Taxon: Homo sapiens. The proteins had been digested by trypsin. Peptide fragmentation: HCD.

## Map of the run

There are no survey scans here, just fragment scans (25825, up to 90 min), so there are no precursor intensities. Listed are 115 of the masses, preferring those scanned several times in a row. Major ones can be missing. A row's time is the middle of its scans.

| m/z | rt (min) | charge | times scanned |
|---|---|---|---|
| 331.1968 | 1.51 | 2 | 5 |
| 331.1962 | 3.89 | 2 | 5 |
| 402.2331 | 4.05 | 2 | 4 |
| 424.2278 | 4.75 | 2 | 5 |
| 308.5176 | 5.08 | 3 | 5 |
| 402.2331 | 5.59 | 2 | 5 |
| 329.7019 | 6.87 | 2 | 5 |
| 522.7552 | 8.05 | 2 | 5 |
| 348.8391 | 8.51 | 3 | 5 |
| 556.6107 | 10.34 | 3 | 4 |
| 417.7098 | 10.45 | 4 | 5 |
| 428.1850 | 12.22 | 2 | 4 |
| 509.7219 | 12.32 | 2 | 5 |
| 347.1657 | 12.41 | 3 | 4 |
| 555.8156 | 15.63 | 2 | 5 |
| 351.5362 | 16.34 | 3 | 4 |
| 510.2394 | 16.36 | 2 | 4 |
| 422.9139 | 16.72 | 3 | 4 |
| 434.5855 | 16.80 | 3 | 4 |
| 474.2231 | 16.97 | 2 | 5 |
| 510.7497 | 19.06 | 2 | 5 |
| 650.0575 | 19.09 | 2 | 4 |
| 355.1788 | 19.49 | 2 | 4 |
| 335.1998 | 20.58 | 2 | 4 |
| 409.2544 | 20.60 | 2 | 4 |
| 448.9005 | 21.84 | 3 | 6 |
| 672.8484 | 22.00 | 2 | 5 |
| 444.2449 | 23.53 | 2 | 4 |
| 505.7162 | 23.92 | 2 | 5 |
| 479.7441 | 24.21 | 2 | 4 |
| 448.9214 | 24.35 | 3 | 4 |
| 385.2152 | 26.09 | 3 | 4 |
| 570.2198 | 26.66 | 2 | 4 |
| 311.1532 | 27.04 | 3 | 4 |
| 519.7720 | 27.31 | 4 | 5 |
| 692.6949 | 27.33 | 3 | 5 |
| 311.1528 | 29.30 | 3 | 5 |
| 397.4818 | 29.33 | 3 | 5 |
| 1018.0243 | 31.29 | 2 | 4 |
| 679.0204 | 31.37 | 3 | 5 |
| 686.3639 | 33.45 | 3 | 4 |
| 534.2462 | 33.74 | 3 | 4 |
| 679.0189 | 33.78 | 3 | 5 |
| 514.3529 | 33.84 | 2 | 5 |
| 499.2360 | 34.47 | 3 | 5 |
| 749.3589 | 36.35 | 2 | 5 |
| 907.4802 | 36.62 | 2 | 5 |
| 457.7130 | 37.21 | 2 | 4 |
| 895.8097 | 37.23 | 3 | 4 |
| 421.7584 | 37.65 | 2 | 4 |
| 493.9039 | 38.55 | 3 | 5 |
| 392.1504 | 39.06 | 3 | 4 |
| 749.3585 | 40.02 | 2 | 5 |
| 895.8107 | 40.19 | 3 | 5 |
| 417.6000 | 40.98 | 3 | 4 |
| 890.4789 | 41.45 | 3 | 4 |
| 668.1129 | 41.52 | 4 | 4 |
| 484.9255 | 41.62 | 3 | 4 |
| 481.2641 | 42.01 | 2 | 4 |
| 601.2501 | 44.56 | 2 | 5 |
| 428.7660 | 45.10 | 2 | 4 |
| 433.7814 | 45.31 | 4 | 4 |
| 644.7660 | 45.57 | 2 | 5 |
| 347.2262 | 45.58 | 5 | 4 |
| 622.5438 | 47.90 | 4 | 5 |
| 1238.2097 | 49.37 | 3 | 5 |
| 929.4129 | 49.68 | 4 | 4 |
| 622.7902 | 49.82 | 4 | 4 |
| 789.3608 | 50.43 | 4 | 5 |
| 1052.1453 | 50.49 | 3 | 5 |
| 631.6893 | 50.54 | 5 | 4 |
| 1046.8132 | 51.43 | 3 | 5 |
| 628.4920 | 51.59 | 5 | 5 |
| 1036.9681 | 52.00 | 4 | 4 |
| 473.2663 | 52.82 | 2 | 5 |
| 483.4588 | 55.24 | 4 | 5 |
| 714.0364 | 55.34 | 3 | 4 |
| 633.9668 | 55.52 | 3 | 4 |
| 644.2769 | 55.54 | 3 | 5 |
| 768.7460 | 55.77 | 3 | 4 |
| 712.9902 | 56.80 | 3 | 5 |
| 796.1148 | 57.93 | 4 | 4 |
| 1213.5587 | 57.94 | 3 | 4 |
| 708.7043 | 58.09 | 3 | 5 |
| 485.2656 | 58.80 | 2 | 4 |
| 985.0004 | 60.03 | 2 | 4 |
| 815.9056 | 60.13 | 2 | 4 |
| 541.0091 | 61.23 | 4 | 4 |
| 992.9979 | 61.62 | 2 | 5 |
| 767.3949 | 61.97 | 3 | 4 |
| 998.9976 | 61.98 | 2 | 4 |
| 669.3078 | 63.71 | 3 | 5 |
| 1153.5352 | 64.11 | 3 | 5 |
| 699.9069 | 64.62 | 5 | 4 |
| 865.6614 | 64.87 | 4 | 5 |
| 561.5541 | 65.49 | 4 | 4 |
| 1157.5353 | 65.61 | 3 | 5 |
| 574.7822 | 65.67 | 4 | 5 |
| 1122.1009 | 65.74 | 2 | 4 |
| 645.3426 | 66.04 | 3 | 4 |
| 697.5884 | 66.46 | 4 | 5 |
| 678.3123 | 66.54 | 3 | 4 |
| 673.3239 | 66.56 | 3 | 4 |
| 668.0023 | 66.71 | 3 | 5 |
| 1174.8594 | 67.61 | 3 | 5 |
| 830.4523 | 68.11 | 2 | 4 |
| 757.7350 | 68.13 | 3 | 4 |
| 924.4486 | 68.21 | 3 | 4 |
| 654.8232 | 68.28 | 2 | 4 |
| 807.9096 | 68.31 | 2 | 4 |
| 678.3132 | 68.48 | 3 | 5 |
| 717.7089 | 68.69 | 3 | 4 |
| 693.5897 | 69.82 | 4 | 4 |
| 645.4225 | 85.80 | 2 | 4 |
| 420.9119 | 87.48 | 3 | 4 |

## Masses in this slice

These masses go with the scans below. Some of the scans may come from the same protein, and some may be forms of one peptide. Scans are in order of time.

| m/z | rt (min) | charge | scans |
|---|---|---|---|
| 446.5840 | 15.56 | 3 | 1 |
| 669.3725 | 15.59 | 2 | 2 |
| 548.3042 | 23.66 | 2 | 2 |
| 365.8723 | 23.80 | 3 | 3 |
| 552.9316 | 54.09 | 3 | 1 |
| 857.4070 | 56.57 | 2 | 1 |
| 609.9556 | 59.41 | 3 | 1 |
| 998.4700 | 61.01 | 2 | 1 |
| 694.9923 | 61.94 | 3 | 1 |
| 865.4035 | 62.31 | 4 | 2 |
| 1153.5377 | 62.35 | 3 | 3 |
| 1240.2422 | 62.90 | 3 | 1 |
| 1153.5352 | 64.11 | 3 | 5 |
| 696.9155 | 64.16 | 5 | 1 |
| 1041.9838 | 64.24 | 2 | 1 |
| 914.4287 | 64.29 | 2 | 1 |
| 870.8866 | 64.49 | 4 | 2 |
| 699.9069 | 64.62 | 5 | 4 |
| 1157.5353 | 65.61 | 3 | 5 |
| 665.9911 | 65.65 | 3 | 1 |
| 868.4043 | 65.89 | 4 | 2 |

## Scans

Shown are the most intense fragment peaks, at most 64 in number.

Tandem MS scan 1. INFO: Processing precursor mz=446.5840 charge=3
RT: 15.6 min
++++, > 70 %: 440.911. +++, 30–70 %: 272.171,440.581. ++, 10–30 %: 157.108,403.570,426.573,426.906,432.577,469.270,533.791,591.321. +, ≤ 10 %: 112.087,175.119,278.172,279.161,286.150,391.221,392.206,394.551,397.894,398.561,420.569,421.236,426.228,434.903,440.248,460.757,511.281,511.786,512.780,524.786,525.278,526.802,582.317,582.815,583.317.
Fragment matches:
y(1) 175.119
y(2) 272.171
y(4)++ 279.161
y(6)++ 392.206
y(8)++ 526.802
y(9)+++ 403.570
b(2) 286.150
b(4)++ 278.172
b(6)++ 391.221
b(7)++ 469.270
b(8)++ 533.791
b(9)++ 582.317
y(1)-H2O 157.108
b(7)-NH3++ 460.757
b(8)-H2O++ 524.786
b(8)-NH3++ 525.278
p-H2O+++ 440.581
p-NH3+++ 440.911
Imm-R-NH3 112.087
b(9)++ isotope 582.815
b(9)++ 2nd isotope 583.317
Top candidate: ERLRPEREPR (very high, 99%)
Source protein: Transcription intermediary factor 1-beta (TRIM28, Q13263)

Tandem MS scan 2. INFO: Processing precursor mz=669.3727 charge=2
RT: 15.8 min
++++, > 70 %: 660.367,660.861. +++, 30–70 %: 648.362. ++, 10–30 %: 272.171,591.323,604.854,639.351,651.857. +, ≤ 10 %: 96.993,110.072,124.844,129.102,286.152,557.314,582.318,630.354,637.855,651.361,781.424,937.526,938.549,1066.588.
The same neutral mass as scan 1, in a different charge state and at about the same time. Shared peaks include scan 1's b(2), b(9)++ and y(2).
Fragment matches:
y(2) 272.171
y(4) 557.314
y(9)++ 604.854
b(2) 286.152
b(6) 781.424
b(7) 937.526
b(8) 1066.588
b(9)++ 582.318
p-H2O++ 660.367
p-NH3++ 660.861
Top candidate: ERLRPEREPR (very high, 99%)
Source protein: Transcription intermediary factor 1-beta (TRIM28, Q13263)

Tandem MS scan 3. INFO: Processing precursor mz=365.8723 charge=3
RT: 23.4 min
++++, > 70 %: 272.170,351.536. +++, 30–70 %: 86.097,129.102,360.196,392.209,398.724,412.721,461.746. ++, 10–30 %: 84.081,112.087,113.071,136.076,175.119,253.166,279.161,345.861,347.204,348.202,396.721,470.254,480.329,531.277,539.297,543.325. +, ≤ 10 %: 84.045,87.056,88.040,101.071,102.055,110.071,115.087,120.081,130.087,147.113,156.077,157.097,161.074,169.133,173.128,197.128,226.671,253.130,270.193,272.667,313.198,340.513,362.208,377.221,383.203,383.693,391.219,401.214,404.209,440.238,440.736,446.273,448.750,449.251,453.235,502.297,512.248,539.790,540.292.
Relative to scan 1, the neutral mass is about 242.14 Da lighter. Shared peaks include scan 1's y(1), y(2), y(4)++ and y(6)++. Moved by the same mass, divided by the ion's charge: that scan's b(7)++ to 348.202 (b(5)++ here), b(8)++ to 412.721 (b(6)++ here).
Fragment matches:
y(1) 175.119
y(2) 272.170
y(3) 401.214
y(4)++ 279.161
y(6)++ 392.209
b(1) 157.097
b(2) 313.198
b(4) 539.297
b(5)++ 348.202
b(6)++ 412.721
y(3)-H2O 383.203
y(4)-NH3 540.292
y(6)-NH3++ 383.693
y(7)-NH3++ 461.746
b(6)-NH3++ 404.209
a(1) 129.102
p-NH3+++ 360.196
internal PERE 512.248
Imm-E-H2O 84.045
Imm-L/I 86.097
Imm-E 102.055
Imm-R-NH3 112.087
Top candidate: (carb)-LRPEREPR (high, 85%) or something unlisted (very low, 15%)
Source protein: Transcription intermediary factor 1-beta (TRIM28, Q13263)

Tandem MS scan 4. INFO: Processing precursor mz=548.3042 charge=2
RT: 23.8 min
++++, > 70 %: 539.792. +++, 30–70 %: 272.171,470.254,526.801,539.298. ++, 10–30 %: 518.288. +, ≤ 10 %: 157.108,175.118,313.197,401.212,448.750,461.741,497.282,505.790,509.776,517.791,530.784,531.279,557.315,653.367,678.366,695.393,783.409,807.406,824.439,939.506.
The same neutral mass as scan 3, at another charge and at about the same time. The peaks in common include scan 3's b(2), b(4), y(1), y(2) and y(3).
Fragment matches:
y(1) 175.118
y(2) 272.171
y(3) 401.212
y(4) 557.315
y(6) 783.409
y(7) 939.506
y(7)++ 470.254
b(2) 313.197
b(4) 539.298
b(5) 695.393
b(6) 824.439
y(1)-H2O 157.108
y(7)-NH3++ 461.741
b(5)-NH3 678.366
b(6)-NH3 807.406
p-NH3++ 539.792
Top candidate: (carb)-LRPEREPR (high, 90%)
Source protein: Transcription intermediary factor 1-beta (TRIM28, Q13263)

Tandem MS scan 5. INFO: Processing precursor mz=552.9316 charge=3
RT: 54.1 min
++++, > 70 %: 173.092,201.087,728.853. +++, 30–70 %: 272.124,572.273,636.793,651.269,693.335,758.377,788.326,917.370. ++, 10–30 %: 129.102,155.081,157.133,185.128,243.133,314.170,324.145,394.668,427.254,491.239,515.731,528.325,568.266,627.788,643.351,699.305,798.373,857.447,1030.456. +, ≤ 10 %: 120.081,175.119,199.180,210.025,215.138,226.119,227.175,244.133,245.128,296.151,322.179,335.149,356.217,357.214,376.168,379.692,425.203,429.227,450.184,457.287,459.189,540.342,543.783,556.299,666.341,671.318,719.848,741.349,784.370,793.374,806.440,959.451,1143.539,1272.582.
Fragment matches:
y(1) 175.119
y(2) 335.149
y(4) 491.239
y(5) 651.269
y(6) 788.326
y(6)++ 394.668
y(7) 917.370
y(7)++ 459.189
y(8) 1030.456
y(8)++ 515.731
y(9) 1143.539
y(9)++ 572.273
y(10) 1272.582
y(10)++ 636.793
y(11)++ 693.335
y(12)++ 728.853
y(13)++ 793.374
b(2) 201.087
b(3) 272.124
y(7)-H2O++ 450.184
y(10)-H2O++ 627.788
y(12)-H2O++ 719.848
y(13)-H2O++ 784.370
a(2) 173.092
internal AL-CO 157.133
internal AL 185.128
internal LL-CO 199.180
internal LE-CO 215.138
internal LL 227.175
internal LE 243.133
internal EAL 314.170
internal LEL 356.217
internal ALEL 427.254
Top candidate: AEALELLEHC(cam)GVC(cam)R (very high, 99%)
Source protein: Transcription intermediary factor 1-beta (TRIM28, Q13263)

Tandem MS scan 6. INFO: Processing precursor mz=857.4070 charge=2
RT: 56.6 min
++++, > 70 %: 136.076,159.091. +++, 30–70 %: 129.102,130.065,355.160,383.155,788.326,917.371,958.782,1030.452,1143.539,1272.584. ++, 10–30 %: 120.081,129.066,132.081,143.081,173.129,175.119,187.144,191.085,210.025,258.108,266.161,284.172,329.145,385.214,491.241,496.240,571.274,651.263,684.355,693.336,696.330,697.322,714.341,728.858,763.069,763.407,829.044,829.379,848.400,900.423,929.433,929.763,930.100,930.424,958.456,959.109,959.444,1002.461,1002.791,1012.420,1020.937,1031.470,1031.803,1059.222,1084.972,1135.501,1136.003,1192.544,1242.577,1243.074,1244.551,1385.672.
Relative to scan 5, this peptide measures about 57.03 Da heavier. The peaks in common include that scan's y(5), y(6), y(7), y(8), y(9), y(10), y(11)++ and y(12)++. Shifted by that mass: scan 5's b(2) to 258.108 (b(3) here), b(3) to 329.145 (b(4) here).
Fragment matches:
y(1) 175.119
y(4) 491.241
y(5) 651.263
y(6) 788.326
y(7) 917.371
y(8) 1030.452
y(9) 1143.539
y(10) 1272.584
y(11) 1385.672
y(11)++ 693.336
y(12)++ 728.858
b(2) 129.066
b(3) 258.108
b(4) 329.145
b(6) 571.274
b(7) 684.355
p-H2O++ 848.400
Top candidate: GAEALELLEHC(cam)GVC(cam)R (very high, 99%)
Source protein: Transcription intermediary factor 1-beta (TRIM28, Q13263)

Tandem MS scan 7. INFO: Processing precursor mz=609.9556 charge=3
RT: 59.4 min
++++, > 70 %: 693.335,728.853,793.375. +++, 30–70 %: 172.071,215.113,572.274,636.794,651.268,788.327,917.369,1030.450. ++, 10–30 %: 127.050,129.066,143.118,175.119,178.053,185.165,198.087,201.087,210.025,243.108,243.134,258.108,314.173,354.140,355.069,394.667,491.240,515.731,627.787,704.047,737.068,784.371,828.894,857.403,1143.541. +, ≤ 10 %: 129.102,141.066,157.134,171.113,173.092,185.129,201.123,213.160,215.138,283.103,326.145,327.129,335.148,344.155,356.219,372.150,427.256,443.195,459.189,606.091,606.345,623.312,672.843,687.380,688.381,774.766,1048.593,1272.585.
Against scan 6, the neutral mass is about 114.05 Da heavier. The peaks in common include that scan's y(5), y(6), y(7), y(8), y(9), y(10), y(11)++ and y(12)++. Moved by the same mass: that scan's b(2) to 243.108 (b(4) here), b(3) to 372.150 (b(5) here).
Fragment matches:
y(1) 175.119
y(2) 335.148
y(4) 491.240
y(5) 651.268
y(6) 788.327
y(6)++ 394.667
y(7) 917.369
y(7)++ 459.189
y(8) 1030.450
y(8)++ 515.731
y(9) 1143.541
y(9)++ 572.274
y(10) 1272.585
y(10)++ 636.794
y(11)++ 693.335
y(12)++ 728.853
y(13)++ 793.375
y(14)++ 828.894
y(15)++ 857.403
b(3) 172.071
b(4) 243.108
b(5) 372.150
y(10)-H2O++ 627.787
y(13)-H2O++ 784.371
b(5)-H2O 354.140
a(4) 215.113
a(5) 344.155
internal GA 129.066
internal AL-CO 157.134
internal AE-CO 173.092
internal AL 185.129
internal AE 201.087
internal LE-CO 215.138
internal LE 243.134
internal GAE 258.108
internal EAL 314.173
internal LEL 356.219
internal ALEL 427.256
Top candidate: GGGAEALELLEHC(cam)GVC(cam)R (very high, 99%)
Source protein: Transcription intermediary factor 1-beta (TRIM28, Q13263)

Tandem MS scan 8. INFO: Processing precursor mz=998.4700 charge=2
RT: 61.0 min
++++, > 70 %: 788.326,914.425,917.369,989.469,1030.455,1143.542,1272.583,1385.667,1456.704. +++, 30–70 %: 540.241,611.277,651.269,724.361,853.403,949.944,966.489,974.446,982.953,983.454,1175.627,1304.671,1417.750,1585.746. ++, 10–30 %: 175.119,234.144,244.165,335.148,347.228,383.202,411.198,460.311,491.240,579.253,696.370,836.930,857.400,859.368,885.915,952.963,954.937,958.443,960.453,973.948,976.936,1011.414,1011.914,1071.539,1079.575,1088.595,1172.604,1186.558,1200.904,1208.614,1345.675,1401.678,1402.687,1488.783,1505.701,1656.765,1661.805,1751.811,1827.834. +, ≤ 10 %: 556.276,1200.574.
Compared with scan 7, this peptide measures about 168.08 Da heavier. The peaks in common include that scan's y(4), y(5), y(6), y(7), y(8), y(9), y(10) and y(15)++. Shifted by that mass: scan 7's b(4) to 411.198 (b(6) here), b(5) to 540.241 (b(7) here).
Fragment matches:
y(1) 175.119
y(2) 335.148
y(4) 491.240
y(5) 651.269
y(6) 788.326
y(7) 917.369
y(8) 1030.455
y(9) 1143.542
y(10) 1272.583
y(11) 1385.667
y(12) 1456.704
y(13) 1585.746
y(14) 1656.765
y(15)++ 857.400
y(16)++ 885.915
y(17) 1827.834
y(17)++ 914.425
y(18)++ 949.944
b(6) 411.198
b(7) 540.241
b(8) 611.277
b(9) 724.361
b(10) 853.403
b(11) 966.489
b(12) 1079.575
b(13) 1208.614
b(14) 1345.675
b(15) 1505.701
b(17) 1661.805
a(6) 383.202
a(9) 696.370
p-H2O++ 989.469
Top candidate: PAGGGAEALELLEHC(cam)GVC(cam)R (very high, 99%)
Source protein: Transcription intermediary factor 1-beta (TRIM28, Q13263)

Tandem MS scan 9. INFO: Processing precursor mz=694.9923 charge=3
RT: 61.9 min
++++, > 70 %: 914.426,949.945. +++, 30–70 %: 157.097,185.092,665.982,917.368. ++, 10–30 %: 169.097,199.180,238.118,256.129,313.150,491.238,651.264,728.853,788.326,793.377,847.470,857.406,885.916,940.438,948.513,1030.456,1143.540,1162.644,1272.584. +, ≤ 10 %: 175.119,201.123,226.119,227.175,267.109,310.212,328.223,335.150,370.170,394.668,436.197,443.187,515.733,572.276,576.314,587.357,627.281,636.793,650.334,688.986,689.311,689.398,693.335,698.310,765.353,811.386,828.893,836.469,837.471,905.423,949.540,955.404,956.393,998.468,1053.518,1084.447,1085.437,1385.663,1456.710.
Against scan 8, the neutral mass is about 87.03 Da heavier. Recurring here: scan 8's y(9), y(10), y(11), y(12), y(15)++, y(16)++, y(17)++ and y(18)++. Moved by the same mass: scan 8's b(7) to 627.281 (b(8) here), b(8) to 698.310 (b(9) here), b(9) to 811.386 (b(10) here), b(10) to 940.438 (b(11) here), b(11) to 1053.518 (b(12) here).
Fragment matches:
y(1) 175.119
y(2) 335.150
y(4) 491.238
y(5) 651.264
y(6) 788.326
y(6)++ 394.668
y(7) 917.368
y(8) 1030.456
y(8)++ 515.733
y(9) 1143.540
y(9)++ 572.276
y(10) 1272.584
y(10)++ 636.793
y(11) 1385.663
y(11)++ 693.335
y(12) 1456.710
y(12)++ 728.853
y(13)++ 793.377
y(14)++ 828.893
y(15)++ 857.406
y(16)++ 885.916
y(17)++ 914.426
y(18)++ 949.945
y(19)++ 998.468
y(19)+++ 665.982
b(2) 185.092
b(3) 256.129
b(4) 313.150
b(5) 370.170
b(8) 627.281
b(9) 698.310
b(10) 811.386
b(11) 940.438
b(12) 1053.518
y(17)-H2O++ 905.423
b(3)-H2O 238.118
a(2) 157.097
p-H2O+++ 688.986
p-NH3+++ 689.311
internal PA 169.097
internal LL-CO 199.180
internal PAG 226.119
internal LL 227.175
internal EH 267.109
Top candidate: SPAGGGAEALELLEHC(cam)GVC(cam)R (very high, 99%)
Source protein: Transcription intermediary factor 1-beta (TRIM28, Q13263)

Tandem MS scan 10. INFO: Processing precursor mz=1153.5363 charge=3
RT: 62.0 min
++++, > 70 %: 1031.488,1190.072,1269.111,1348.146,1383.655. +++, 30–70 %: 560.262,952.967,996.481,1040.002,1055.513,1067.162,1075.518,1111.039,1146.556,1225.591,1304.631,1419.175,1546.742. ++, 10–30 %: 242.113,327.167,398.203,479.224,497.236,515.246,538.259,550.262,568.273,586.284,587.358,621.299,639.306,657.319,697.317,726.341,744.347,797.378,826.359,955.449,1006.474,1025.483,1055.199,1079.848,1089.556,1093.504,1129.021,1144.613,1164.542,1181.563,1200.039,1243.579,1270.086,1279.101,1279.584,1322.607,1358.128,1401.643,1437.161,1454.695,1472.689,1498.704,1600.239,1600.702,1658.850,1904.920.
Fragment matches:
y(11) 1401.643
y(12) 1472.689
y(19)++ 1006.474
y(21)++ 1093.504
y(22)++ 1129.021
y(23)++ 1164.542
y(25)++ 1243.579
y(26)++ 1279.101
y(27)++ 1322.607
y(28)++ 1358.128
y(30)++ 1437.161
y(34)++ 1600.239
y(34)+++ 1067.162
b(6) 515.246
b(7) 586.284
b(8) 657.319
b(9) 744.347
y(11)-H2O 1383.655
y(12)-H2O 1454.695
y(26)-H2O++ 1270.086
b(3)-H2O 242.113
b(6)-H2O 497.236
b(7)-H2O 568.273
b(8)-H2O 639.306
b(9)-H2O 726.341
b(10)-H2O 797.378
b(12)-H2O 955.449
internal APSA 327.167
internal PSAAA 398.203
Top candidate: STAPSAAASASASAAASSPAGGGAEALELLEH(ox)C(cam)GVC(cam)R (very low, 20%) or STAPSAAASASASAAASSP(ox)AGGGAEALELLEHC(cam)GVC(cam)R (very low, 10%) or something unlisted (moderate, 70%)
The peaks do not settle the modification site.
Source protein: Transcription intermediary factor 1-beta (TRIM28, Q13263), if the peptide is right

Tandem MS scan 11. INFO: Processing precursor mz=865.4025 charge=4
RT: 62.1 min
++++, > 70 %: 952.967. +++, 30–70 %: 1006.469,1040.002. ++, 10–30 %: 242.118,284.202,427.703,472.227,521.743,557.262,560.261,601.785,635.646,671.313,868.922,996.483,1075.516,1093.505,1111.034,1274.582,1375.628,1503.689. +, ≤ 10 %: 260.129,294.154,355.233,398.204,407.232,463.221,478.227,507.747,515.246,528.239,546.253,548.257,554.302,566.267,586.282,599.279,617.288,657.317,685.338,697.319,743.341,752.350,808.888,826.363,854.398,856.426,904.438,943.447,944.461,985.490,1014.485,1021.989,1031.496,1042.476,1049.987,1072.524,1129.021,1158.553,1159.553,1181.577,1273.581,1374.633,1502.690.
Fragment matches:
y(9) 1159.553
y(19)++ 1006.469
y(19)+++ 671.313
y(20)++ 1049.987
y(21)++ 1093.505
y(22)++ 1129.021
b(3) 260.129
b(6) 515.246
b(7) 586.282
b(8) 657.317
b(16) 1273.581
b(3)-H2O 242.118
b(13)-H2O 1042.476
b(16) isotope 1274.582
Top candidate: STAPSAAASASASAAASSPAGGGAEALELLEH(ox)C(cam)GVC(cam)R (very low, 30%) or something unlisted (moderate, 70%)
Source protein: Transcription intermediary factor 1-beta (TRIM28, Q13263), if the peptide is right

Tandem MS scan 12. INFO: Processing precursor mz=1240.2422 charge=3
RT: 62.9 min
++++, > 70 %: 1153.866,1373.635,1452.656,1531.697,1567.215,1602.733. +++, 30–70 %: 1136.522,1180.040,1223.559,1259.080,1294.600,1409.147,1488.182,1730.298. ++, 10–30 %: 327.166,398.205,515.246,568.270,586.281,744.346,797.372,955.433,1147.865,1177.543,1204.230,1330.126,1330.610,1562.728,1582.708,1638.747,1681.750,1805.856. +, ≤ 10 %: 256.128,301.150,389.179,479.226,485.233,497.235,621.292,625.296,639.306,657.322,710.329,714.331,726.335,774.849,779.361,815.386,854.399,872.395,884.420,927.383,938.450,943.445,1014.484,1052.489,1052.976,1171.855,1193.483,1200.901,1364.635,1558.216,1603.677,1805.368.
Fragment matches:
y(5) 710.329
y(7) 927.383
y(9) 1193.483
y(12)++ 774.849
y(19)++ 1052.489
y(21)++ 1136.522
y(22)++ 1180.040
y(23)++ 1223.559
y(24)++ 1259.080
y(25)++ 1294.600
y(26)++ 1330.126
y(27)++ 1373.635
y(28)++ 1409.147
y(29)++ 1452.656
y(30)++ 1488.182
y(31)++ 1531.697
y(32)++ 1567.215
y(33)++ 1602.733
y(35)++ 1681.750
y(36)++ 1730.298
y(36)+++ 1153.866
y(37)+++ 1177.543
b(6) 515.246
b(7) 586.281
b(8) 657.322
b(9) 744.346
b(10) 815.386
y(27)-H2O++ 1364.635
y(32)-H2O++ 1558.216
b(6)-H2O 497.235
b(7)-H2O 568.270
b(8)-H2O 639.306
b(9)-H2O 726.335
b(10)-H2O 797.372
b(11)-H2O 884.420
b(12)-H2O 955.433
internal APS 256.128
internal SAAA 301.150
internal APSA 327.166
internal PSAAA 398.205
internal PSAAAS 485.233
Top candidate: STAPSAAASASASAAASSPAGGGAEALELLEHC(cam)GVC(triox)RER (moderate, 75%) or something unlisted (very low, 25%)
Source protein: Transcription intermediary factor 1-beta (TRIM28, Q13263), if the peptide is right

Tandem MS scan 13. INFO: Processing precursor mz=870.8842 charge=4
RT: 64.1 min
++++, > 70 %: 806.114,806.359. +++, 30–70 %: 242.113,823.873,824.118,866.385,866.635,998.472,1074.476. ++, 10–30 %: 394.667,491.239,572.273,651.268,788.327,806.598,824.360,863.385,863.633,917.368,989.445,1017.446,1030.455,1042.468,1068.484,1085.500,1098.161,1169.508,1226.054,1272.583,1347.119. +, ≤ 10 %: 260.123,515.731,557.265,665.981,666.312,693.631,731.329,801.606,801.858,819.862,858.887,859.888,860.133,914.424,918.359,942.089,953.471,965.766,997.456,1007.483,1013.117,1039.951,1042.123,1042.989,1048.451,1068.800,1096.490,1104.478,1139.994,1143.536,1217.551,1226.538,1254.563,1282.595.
Fragment matches: none
Top candidate: no reliable match

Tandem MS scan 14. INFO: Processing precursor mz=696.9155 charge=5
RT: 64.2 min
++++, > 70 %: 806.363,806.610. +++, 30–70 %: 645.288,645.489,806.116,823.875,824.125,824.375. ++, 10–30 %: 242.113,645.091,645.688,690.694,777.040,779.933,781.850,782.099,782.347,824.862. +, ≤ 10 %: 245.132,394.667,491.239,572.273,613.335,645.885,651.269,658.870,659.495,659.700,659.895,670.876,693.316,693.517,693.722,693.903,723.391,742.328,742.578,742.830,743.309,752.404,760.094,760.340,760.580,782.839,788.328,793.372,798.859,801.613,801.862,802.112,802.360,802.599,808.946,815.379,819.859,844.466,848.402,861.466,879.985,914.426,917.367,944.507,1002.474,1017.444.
Fragment matches: none
Top candidate: no peptide assigned

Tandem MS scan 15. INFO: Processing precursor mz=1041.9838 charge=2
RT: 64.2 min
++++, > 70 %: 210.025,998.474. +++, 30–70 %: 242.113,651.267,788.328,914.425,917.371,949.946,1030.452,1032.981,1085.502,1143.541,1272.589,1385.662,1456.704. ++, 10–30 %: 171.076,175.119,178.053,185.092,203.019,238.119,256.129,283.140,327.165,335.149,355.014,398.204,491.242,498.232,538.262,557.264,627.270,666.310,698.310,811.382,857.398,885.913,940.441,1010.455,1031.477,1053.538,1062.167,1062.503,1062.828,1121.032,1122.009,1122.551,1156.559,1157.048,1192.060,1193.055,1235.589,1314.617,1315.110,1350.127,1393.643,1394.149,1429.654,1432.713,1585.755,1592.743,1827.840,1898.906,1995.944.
Same neutral mass as scan 9, in a different charge state, but 2 min later. Recurring here: scan 9's y(10), y(11), y(12), y(15)++, y(16)++, y(17)++, y(18)++ and y(19)++.
Fragment matches:
y(1) 175.119
y(2) 335.149
y(4) 491.242
y(5) 651.267
y(6) 788.328
y(7) 917.371
y(8) 1030.452
y(9) 1143.541
y(10) 1272.589
y(11) 1385.662
y(12) 1456.704
y(13) 1585.755
y(15)++ 857.398
y(16)++ 885.913
y(17) 1827.840
y(17)++ 914.425
y(18) 1898.906
y(18)++ 949.946
y(19) 1995.944
y(19)++ 998.474
b(2) 185.092
b(3) 256.129
b(7) 498.232
b(8) 627.270
b(9) 698.310
b(10) 811.382
b(11) 940.441
b(12) 1053.538
b(15) 1432.713
b(16) 1592.743
b(3)-H2O 238.119
p-H2O++ 1032.981
internal PAGG 283.140
Top candidate: SPAGGGAEALELLEHC(cam)GVC(cam)R (very high, 99%)
Source protein: Transcription intermediary factor 1-beta (TRIM28, Q13263)

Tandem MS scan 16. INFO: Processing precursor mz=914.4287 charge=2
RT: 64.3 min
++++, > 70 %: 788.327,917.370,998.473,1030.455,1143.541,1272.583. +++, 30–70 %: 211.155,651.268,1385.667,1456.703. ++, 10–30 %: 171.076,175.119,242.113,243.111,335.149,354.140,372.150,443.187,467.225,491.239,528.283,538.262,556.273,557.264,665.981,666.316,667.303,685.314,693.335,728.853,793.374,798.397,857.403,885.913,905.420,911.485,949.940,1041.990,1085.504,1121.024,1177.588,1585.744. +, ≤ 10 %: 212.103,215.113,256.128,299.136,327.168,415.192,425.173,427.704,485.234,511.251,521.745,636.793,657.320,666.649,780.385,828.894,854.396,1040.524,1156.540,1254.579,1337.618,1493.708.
Same neutral mass as scan 7, at another charge, but 5 min later. Recurring here: that scan's y(9), y(10), y(10)++, y(11)++, y(12)++, y(13)++, y(14)++ and y(15)++.
Fragment matches:
y(1) 175.119
y(2) 335.149
y(4) 491.239
y(5) 651.268
y(6) 788.327
y(7) 917.370
y(8) 1030.455
y(9) 1143.541
y(10) 1272.583
y(10)++ 636.793
y(11) 1385.667
y(11)++ 693.335
y(12) 1456.703
y(12)++ 728.853
y(13) 1585.744
y(13)++ 793.374
y(14)++ 828.894
y(15)++ 857.403
y(16)++ 885.913
b(4) 243.111
b(5) 372.150
b(6) 443.187
b(7) 556.273
b(8) 685.314
b(9) 798.397
b(10) 911.485
b(11) 1040.524
b(12) 1177.588
b(13) 1337.618
b(15) 1493.708
y(10)-H2O 1254.579
b(5)-H2O 354.140
b(6)-H2O 425.173
b(7)-H2O 538.262
b(8)-H2O 667.303
b(9)-H2O 780.385
a(4) 215.113
a(6) 415.192
a(8) 657.320
p-H2O++ 905.420
Top candidate: GGGAEALELLEHC(cam)GVC(cam)R (very high, 99%)
Source protein: Transcription intermediary factor 1-beta (TRIM28, Q13263)

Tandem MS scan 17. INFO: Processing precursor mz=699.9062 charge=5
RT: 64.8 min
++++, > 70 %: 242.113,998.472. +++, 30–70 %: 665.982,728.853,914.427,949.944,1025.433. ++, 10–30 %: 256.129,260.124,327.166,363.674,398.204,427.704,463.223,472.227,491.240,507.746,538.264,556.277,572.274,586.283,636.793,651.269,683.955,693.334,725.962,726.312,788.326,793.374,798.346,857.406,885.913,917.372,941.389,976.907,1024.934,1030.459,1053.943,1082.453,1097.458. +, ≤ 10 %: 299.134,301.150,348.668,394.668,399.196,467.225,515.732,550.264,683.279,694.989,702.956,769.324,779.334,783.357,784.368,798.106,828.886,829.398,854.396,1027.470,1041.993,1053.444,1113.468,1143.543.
Fragment matches: none
Top candidate: not identified

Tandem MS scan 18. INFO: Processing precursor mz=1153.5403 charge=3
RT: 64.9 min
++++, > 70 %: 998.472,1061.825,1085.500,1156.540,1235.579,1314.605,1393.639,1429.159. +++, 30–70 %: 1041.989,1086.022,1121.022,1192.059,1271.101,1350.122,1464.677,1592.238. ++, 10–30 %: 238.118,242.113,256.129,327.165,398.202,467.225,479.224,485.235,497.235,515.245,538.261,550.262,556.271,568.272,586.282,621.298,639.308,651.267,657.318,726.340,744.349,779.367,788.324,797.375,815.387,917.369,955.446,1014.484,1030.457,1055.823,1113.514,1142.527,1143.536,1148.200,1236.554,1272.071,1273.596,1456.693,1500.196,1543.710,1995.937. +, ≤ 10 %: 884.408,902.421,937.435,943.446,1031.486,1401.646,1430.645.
Fragment matches: none
Top candidate: no peptide assigned

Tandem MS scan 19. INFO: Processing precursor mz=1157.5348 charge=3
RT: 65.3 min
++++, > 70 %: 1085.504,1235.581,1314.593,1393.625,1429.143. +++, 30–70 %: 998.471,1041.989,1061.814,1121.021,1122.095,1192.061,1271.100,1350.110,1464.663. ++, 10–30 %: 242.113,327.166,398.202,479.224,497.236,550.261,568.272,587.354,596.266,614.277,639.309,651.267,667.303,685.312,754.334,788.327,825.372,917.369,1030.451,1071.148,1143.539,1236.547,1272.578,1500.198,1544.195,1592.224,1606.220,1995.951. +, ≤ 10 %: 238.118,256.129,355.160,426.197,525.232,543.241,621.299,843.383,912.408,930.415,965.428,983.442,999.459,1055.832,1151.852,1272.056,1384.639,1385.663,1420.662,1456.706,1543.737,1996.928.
Relative to scan 9, the neutral mass is about 1387.63 Da heavier. Recurring here: that scan's y(6), y(7), y(8), y(9), y(10), y(11), y(12) and y(19)++.
Fragment matches:
y(5) 651.267
y(6) 788.327
y(7) 917.369
y(8) 1030.451
y(9) 1143.539
y(10) 1272.578
y(11) 1385.663
y(12) 1456.706
y(19) 1995.951
y(19)++ 998.471
y(20)++ 1041.989
y(21)++ 1085.504
y(22)++ 1121.021
y(24)++ 1192.061
y(25)++ 1235.581
y(26)++ 1271.100
y(27)++ 1314.593
y(28)++ 1350.110
y(29)++ 1393.625
y(30)++ 1429.143
y(31)++ 1464.663
y(32)++ 1500.198
y(34)++ 1606.220
b(6) 543.241
b(7) 614.277
b(8) 685.312
b(10) 843.383
b(11) 930.415
y(29)-H2O++ 1384.639
y(30)-NH3++ 1420.662
b(3)-H2O 242.113
b(6)-H2O 525.232
b(7)-H2O 596.266
b(8)-H2O 667.303
b(9)-H2O 754.334
b(10)-H2O 825.372
b(11)-H2O 912.408
b(12)-H2O 983.442
p-NH3+++ 1151.852
internal SPA-H2O 238.118
internal SPA 256.129
internal APS(fo)A 355.160
internal PS(fo)AAA 426.197
Top candidate: STAPS(fo)AAASASASAAASSPAGGGAEALELLEHC(cam)GVC(cam)R (moderate, 80%) or something unlisted (very low, 20%)
Source protein: Transcription intermediary factor 1-beta (TRIM28, Q13263), if the peptide is right

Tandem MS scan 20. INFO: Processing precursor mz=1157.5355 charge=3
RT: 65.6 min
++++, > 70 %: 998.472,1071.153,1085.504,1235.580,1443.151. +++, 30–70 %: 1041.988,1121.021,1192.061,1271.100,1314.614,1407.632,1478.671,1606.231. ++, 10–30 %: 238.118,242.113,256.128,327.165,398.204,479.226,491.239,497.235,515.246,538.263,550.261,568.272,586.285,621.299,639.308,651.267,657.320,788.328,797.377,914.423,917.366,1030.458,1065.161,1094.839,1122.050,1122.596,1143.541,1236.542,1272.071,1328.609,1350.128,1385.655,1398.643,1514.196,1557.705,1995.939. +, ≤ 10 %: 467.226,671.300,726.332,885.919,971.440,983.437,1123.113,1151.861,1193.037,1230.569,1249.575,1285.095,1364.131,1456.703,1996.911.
Against scan 9, the neutral mass is about 1387.63 Da heavier. Recurring here: that scan's y(7), y(8), y(9), y(11), y(12), y(16)++, y(17)++ and y(19)++.
Fragment matches:
y(4) 491.239
y(5) 651.267
y(6) 788.328
y(7) 917.366
y(8) 1030.458
y(9) 1143.541
y(11) 1385.655
y(12) 1456.703
y(16)++ 885.919
y(17)++ 914.423
y(19) 1995.939
y(19)++ 998.472
y(20)++ 1041.988
y(21)++ 1085.504
y(22)++ 1121.021
y(24)++ 1192.061
y(25)++ 1235.580
y(26)++ 1271.100
y(27)++ 1328.609
y(28)++ 1364.131
y(29)++ 1407.632
y(30)++ 1443.151
y(31)++ 1478.671
y(32)++ 1514.196
y(33)++ 1557.705
y(34)++ 1606.231
y(35)+++ 1094.839
b(6) 515.246
b(7) 586.285
b(8) 657.320
b(15) 1230.569
y(29)-H2O++ 1398.643
b(3)-H2O 242.113
b(6)-H2O 497.235
b(7)-H2O 568.272
b(8)-H2O 639.308
b(9)-H2O 726.332
b(10)-H2O 797.377
b(12)-H2O 983.437
b(25)-H2O 1996.911
p-NH3+++ 1151.861
internal APS-H2O 238.118
internal APS 256.128
internal APSA 327.165
internal PSAAA 398.204
Top candidate: STAPSAAASAS(fo)ASAAASSPAGGGAEALELLEHC(cam)GVC(cam)R (moderate, 70%) or STAPSAAAS(fo)ASASAAASSPAGGGAEALELLEHC(cam)GVC(cam)R (very low, 10%) or STAPSAAASASAS(fo)AAASSPAGGGAEALELLEHC(cam)GVC(cam)R (very low, 5%)
The peaks do not settle the modification site.
Source protein: Transcription intermediary factor 1-beta (TRIM28, Q13263)

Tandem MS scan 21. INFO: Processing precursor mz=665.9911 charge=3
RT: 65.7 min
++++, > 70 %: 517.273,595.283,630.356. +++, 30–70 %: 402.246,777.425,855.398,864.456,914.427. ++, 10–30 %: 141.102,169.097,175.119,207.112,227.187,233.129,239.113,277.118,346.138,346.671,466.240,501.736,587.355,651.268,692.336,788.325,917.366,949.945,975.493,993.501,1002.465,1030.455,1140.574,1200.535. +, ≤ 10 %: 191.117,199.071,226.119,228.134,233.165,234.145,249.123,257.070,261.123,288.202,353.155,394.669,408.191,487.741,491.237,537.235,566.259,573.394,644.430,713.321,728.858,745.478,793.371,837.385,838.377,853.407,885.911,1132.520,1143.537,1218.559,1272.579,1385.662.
The same neutral mass as scan 8, in a different charge state, but 5 min later. The peaks in common include scan 8's y(7), y(8), y(9), y(10), y(11), y(16)++, y(17)++ and y(18)++.
Fragment matches:
y(1) 175.119
y(4) 491.237
y(5) 651.268
y(6) 788.325
y(6)++ 394.669
y(7) 917.366
y(8) 1030.455
y(9) 1143.537
y(10) 1272.579
y(11) 1385.662
y(12)++ 728.858
y(13)++ 793.371
y(16)++ 885.911
y(17)++ 914.427
y(18)++ 949.945
b(2) 169.097
b(3) 226.119
b(10) 853.407
a(2) 141.102
Top candidate: PAGGGAEALELLEHC(cam)GVC(cam)R (high, 90%)
Source protein: Transcription intermediary factor 1-beta (TRIM28, Q13263)

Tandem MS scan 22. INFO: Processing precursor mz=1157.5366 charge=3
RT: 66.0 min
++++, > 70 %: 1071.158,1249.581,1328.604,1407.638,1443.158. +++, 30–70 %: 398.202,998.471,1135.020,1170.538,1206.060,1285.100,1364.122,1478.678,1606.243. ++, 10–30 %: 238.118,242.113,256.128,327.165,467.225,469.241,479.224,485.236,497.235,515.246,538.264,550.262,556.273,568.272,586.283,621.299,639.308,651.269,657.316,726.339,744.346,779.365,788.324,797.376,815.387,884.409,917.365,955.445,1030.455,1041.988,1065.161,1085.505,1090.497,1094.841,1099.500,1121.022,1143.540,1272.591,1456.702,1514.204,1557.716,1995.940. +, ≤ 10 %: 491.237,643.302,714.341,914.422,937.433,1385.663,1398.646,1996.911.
Compared with scan 9, the neutral mass is about 1387.63 Da heavier. Recurring here: that scan's y(7), y(8), y(9), y(10), y(11), y(12), y(17)++ and y(19)++.
Fragment matches:
y(4) 491.237
y(5) 651.269
y(6) 788.324
y(7) 917.365
y(8) 1030.455
y(9) 1143.540
y(10) 1272.591
y(11) 1385.663
y(12) 1456.702
y(17)++ 914.422
y(19) 1995.940
y(19)++ 998.471
y(20)++ 1041.988
y(21)++ 1099.500
y(22)++ 1135.020
y(23)++ 1170.538
y(24)++ 1206.060
y(25)++ 1249.581
y(26)++ 1285.100
y(27)++ 1328.604
y(28)++ 1364.122
y(29)++ 1407.638
y(30)++ 1443.158
y(31)++ 1478.678
y(32)++ 1514.204
y(33)++ 1557.716
y(34)++ 1606.243
y(34)+++ 1071.158
y(35)+++ 1094.841
b(6) 515.246
b(7) 586.283
b(8) 657.316
b(9) 744.346
b(10) 815.387
y(21)-H2O++ 1090.497
y(29)-H2O++ 1398.646
b(3)-H2O 242.113
b(6)-H2O 497.235
b(7)-H2O 568.272
b(8)-H2O 639.308
b(9)-H2O 726.339
b(10)-H2O 797.376
b(11)-H2O 884.409
b(12)-H2O 955.445
internal APS-H2O 238.118
internal APS 256.128
internal APSA 327.165
internal PSAAA 398.202
internal PSAAAS 485.236
Top candidate: STAPSAAASASASAAAS(fo)SPAGGGAEALELLEHC(cam)GVC(cam)R (moderate, 80%) or STAPSAAASASASAAASS(fo)PAGGGAEALELLEHC(cam)GVC(cam)R (very low, 5%) or something unlisted (very low, 15%)
The peaks do not settle the modification site.
Source protein: Transcription intermediary factor 1-beta (TRIM28, Q13263)

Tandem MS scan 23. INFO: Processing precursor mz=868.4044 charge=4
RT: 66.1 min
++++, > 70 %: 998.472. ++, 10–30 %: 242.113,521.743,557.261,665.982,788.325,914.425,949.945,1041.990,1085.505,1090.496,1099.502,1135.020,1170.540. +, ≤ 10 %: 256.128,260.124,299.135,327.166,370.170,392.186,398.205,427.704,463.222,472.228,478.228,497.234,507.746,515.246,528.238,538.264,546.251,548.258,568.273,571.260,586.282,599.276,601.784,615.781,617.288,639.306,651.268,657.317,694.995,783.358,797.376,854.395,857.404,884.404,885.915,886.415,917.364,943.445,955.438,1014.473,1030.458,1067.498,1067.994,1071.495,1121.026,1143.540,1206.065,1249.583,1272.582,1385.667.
Against scan 9, this peptide measures about 1387.63 Da heavier. The peaks in common include that scan's y(10), y(11), y(15)++, y(16)++, y(17)++, y(18)++, y(19)++ and y(19)+++.
Fragment matches:
y(5) 651.268
y(6) 788.325
y(7) 917.364
y(8) 1030.458
y(9) 1143.540
y(10) 1272.582
y(11) 1385.667
y(15)++ 857.404
y(16)++ 885.915
y(17)++ 914.425
y(18)++ 949.945
y(19)++ 998.472
y(19)+++ 665.982
y(20)++ 1041.990
y(20)+++ 694.995
y(21)++ 1099.502
y(22)++ 1135.020
y(23)++ 1170.540
y(24)++ 1206.065
y(25)++ 1249.583
b(3) 260.124
b(6) 515.246
b(7) 586.282
b(8) 657.317
y(21)-H2O++ 1090.496
b(3)-H2O 242.113
b(6)-H2O 497.234
b(7)-H2O 568.273
b(8)-H2O 639.306
b(10)-H2O 797.376
b(11)-H2O 884.404
b(12)-H2O 955.438
internal APS 256.128
internal APSA 327.166
internal PSAAA 398.205
y(16)++ isotope 886.415
Top candidate: STAPSAAASASASAAAS(fo)SPAGGGAEALELLEHC(cam)GVC(cam)R (moderate, 80%) or something unlisted (very low, 20%)
Source protein: Transcription intermediary factor 1-beta (TRIM28, Q13263), if the peptide is right

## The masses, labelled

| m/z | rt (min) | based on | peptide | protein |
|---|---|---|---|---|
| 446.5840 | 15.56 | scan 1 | ERLRPEREPR | TRIM28 |
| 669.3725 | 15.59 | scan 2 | ERLRPEREPR | TRIM28 |
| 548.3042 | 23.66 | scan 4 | (carb)-LRPEREPR | TRIM28 |
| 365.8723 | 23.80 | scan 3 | (carb)-LRPEREPR | TRIM28 |
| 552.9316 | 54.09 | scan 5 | AEALELLEHC(cam)GVC(cam)R | TRIM28 |
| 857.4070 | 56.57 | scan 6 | GAEALELLEHC(cam)GVC(cam)R | TRIM28 |
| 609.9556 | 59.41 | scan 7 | GGGAEALELLEHC(cam)GVC(cam)R | TRIM28 |
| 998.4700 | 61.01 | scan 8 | PAGGGAEALELLEHC(cam)GVC(cam)R | TRIM28 |
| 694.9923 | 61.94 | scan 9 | SPAGGGAEALELLEHC(cam)GVC(cam)R | TRIM28 |
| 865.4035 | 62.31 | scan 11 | STAPSAAASASASAAASSPAGGGAEALELLEH(ox)C(cam)GVC(cam)R (only a guess) | TRIM28, if the peptide is right |
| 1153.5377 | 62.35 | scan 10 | STAPSAAASASASAAASSPAGGGAEALELLEH(ox)C(cam)GVC(cam)R (only a guess) | TRIM28, if the peptide is right |
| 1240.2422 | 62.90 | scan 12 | STAPSAAASASASAAASSPAGGGAEALELLEHC(cam)GVC(triox)RER (uncertain) | TRIM28, if the peptide is right |
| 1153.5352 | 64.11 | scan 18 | not assigned | - |
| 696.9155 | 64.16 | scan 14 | not assigned | - |
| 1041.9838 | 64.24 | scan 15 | SPAGGGAEALELLEHC(cam)GVC(cam)R | TRIM28 |
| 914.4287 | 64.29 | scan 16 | GGGAEALELLEHC(cam)GVC(cam)R | TRIM28 |
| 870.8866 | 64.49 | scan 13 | not assigned | - |
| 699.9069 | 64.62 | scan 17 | not assigned | - |
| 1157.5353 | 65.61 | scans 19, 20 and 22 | STAPSAAASASASAAAS(fo)SPAGGGAEALELLEHC(cam)GVC(cam)R (site uncertain) | TRIM28 |
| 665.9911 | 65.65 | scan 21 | PAGGGAEALELLEHC(cam)GVC(cam)R | TRIM28 |
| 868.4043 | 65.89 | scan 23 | STAPSAAASASASAAAS(fo)SPAGGGAEALELLEHC(cam)GVC(cam)R (uncertain) | TRIM28, if the peptide is right |

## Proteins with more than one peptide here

- Scans 1, 2, 3, 4, 5, 6, 7, 8, 9, 15, 16, 20, 21 and 22: 8 peptides of Transcription intermediary factor 1-beta (TRIM28, Q13263). These scans cover residues 33-79 of its 835 residues. Scans 10, 11, 12, 19 and 23 may belong here too.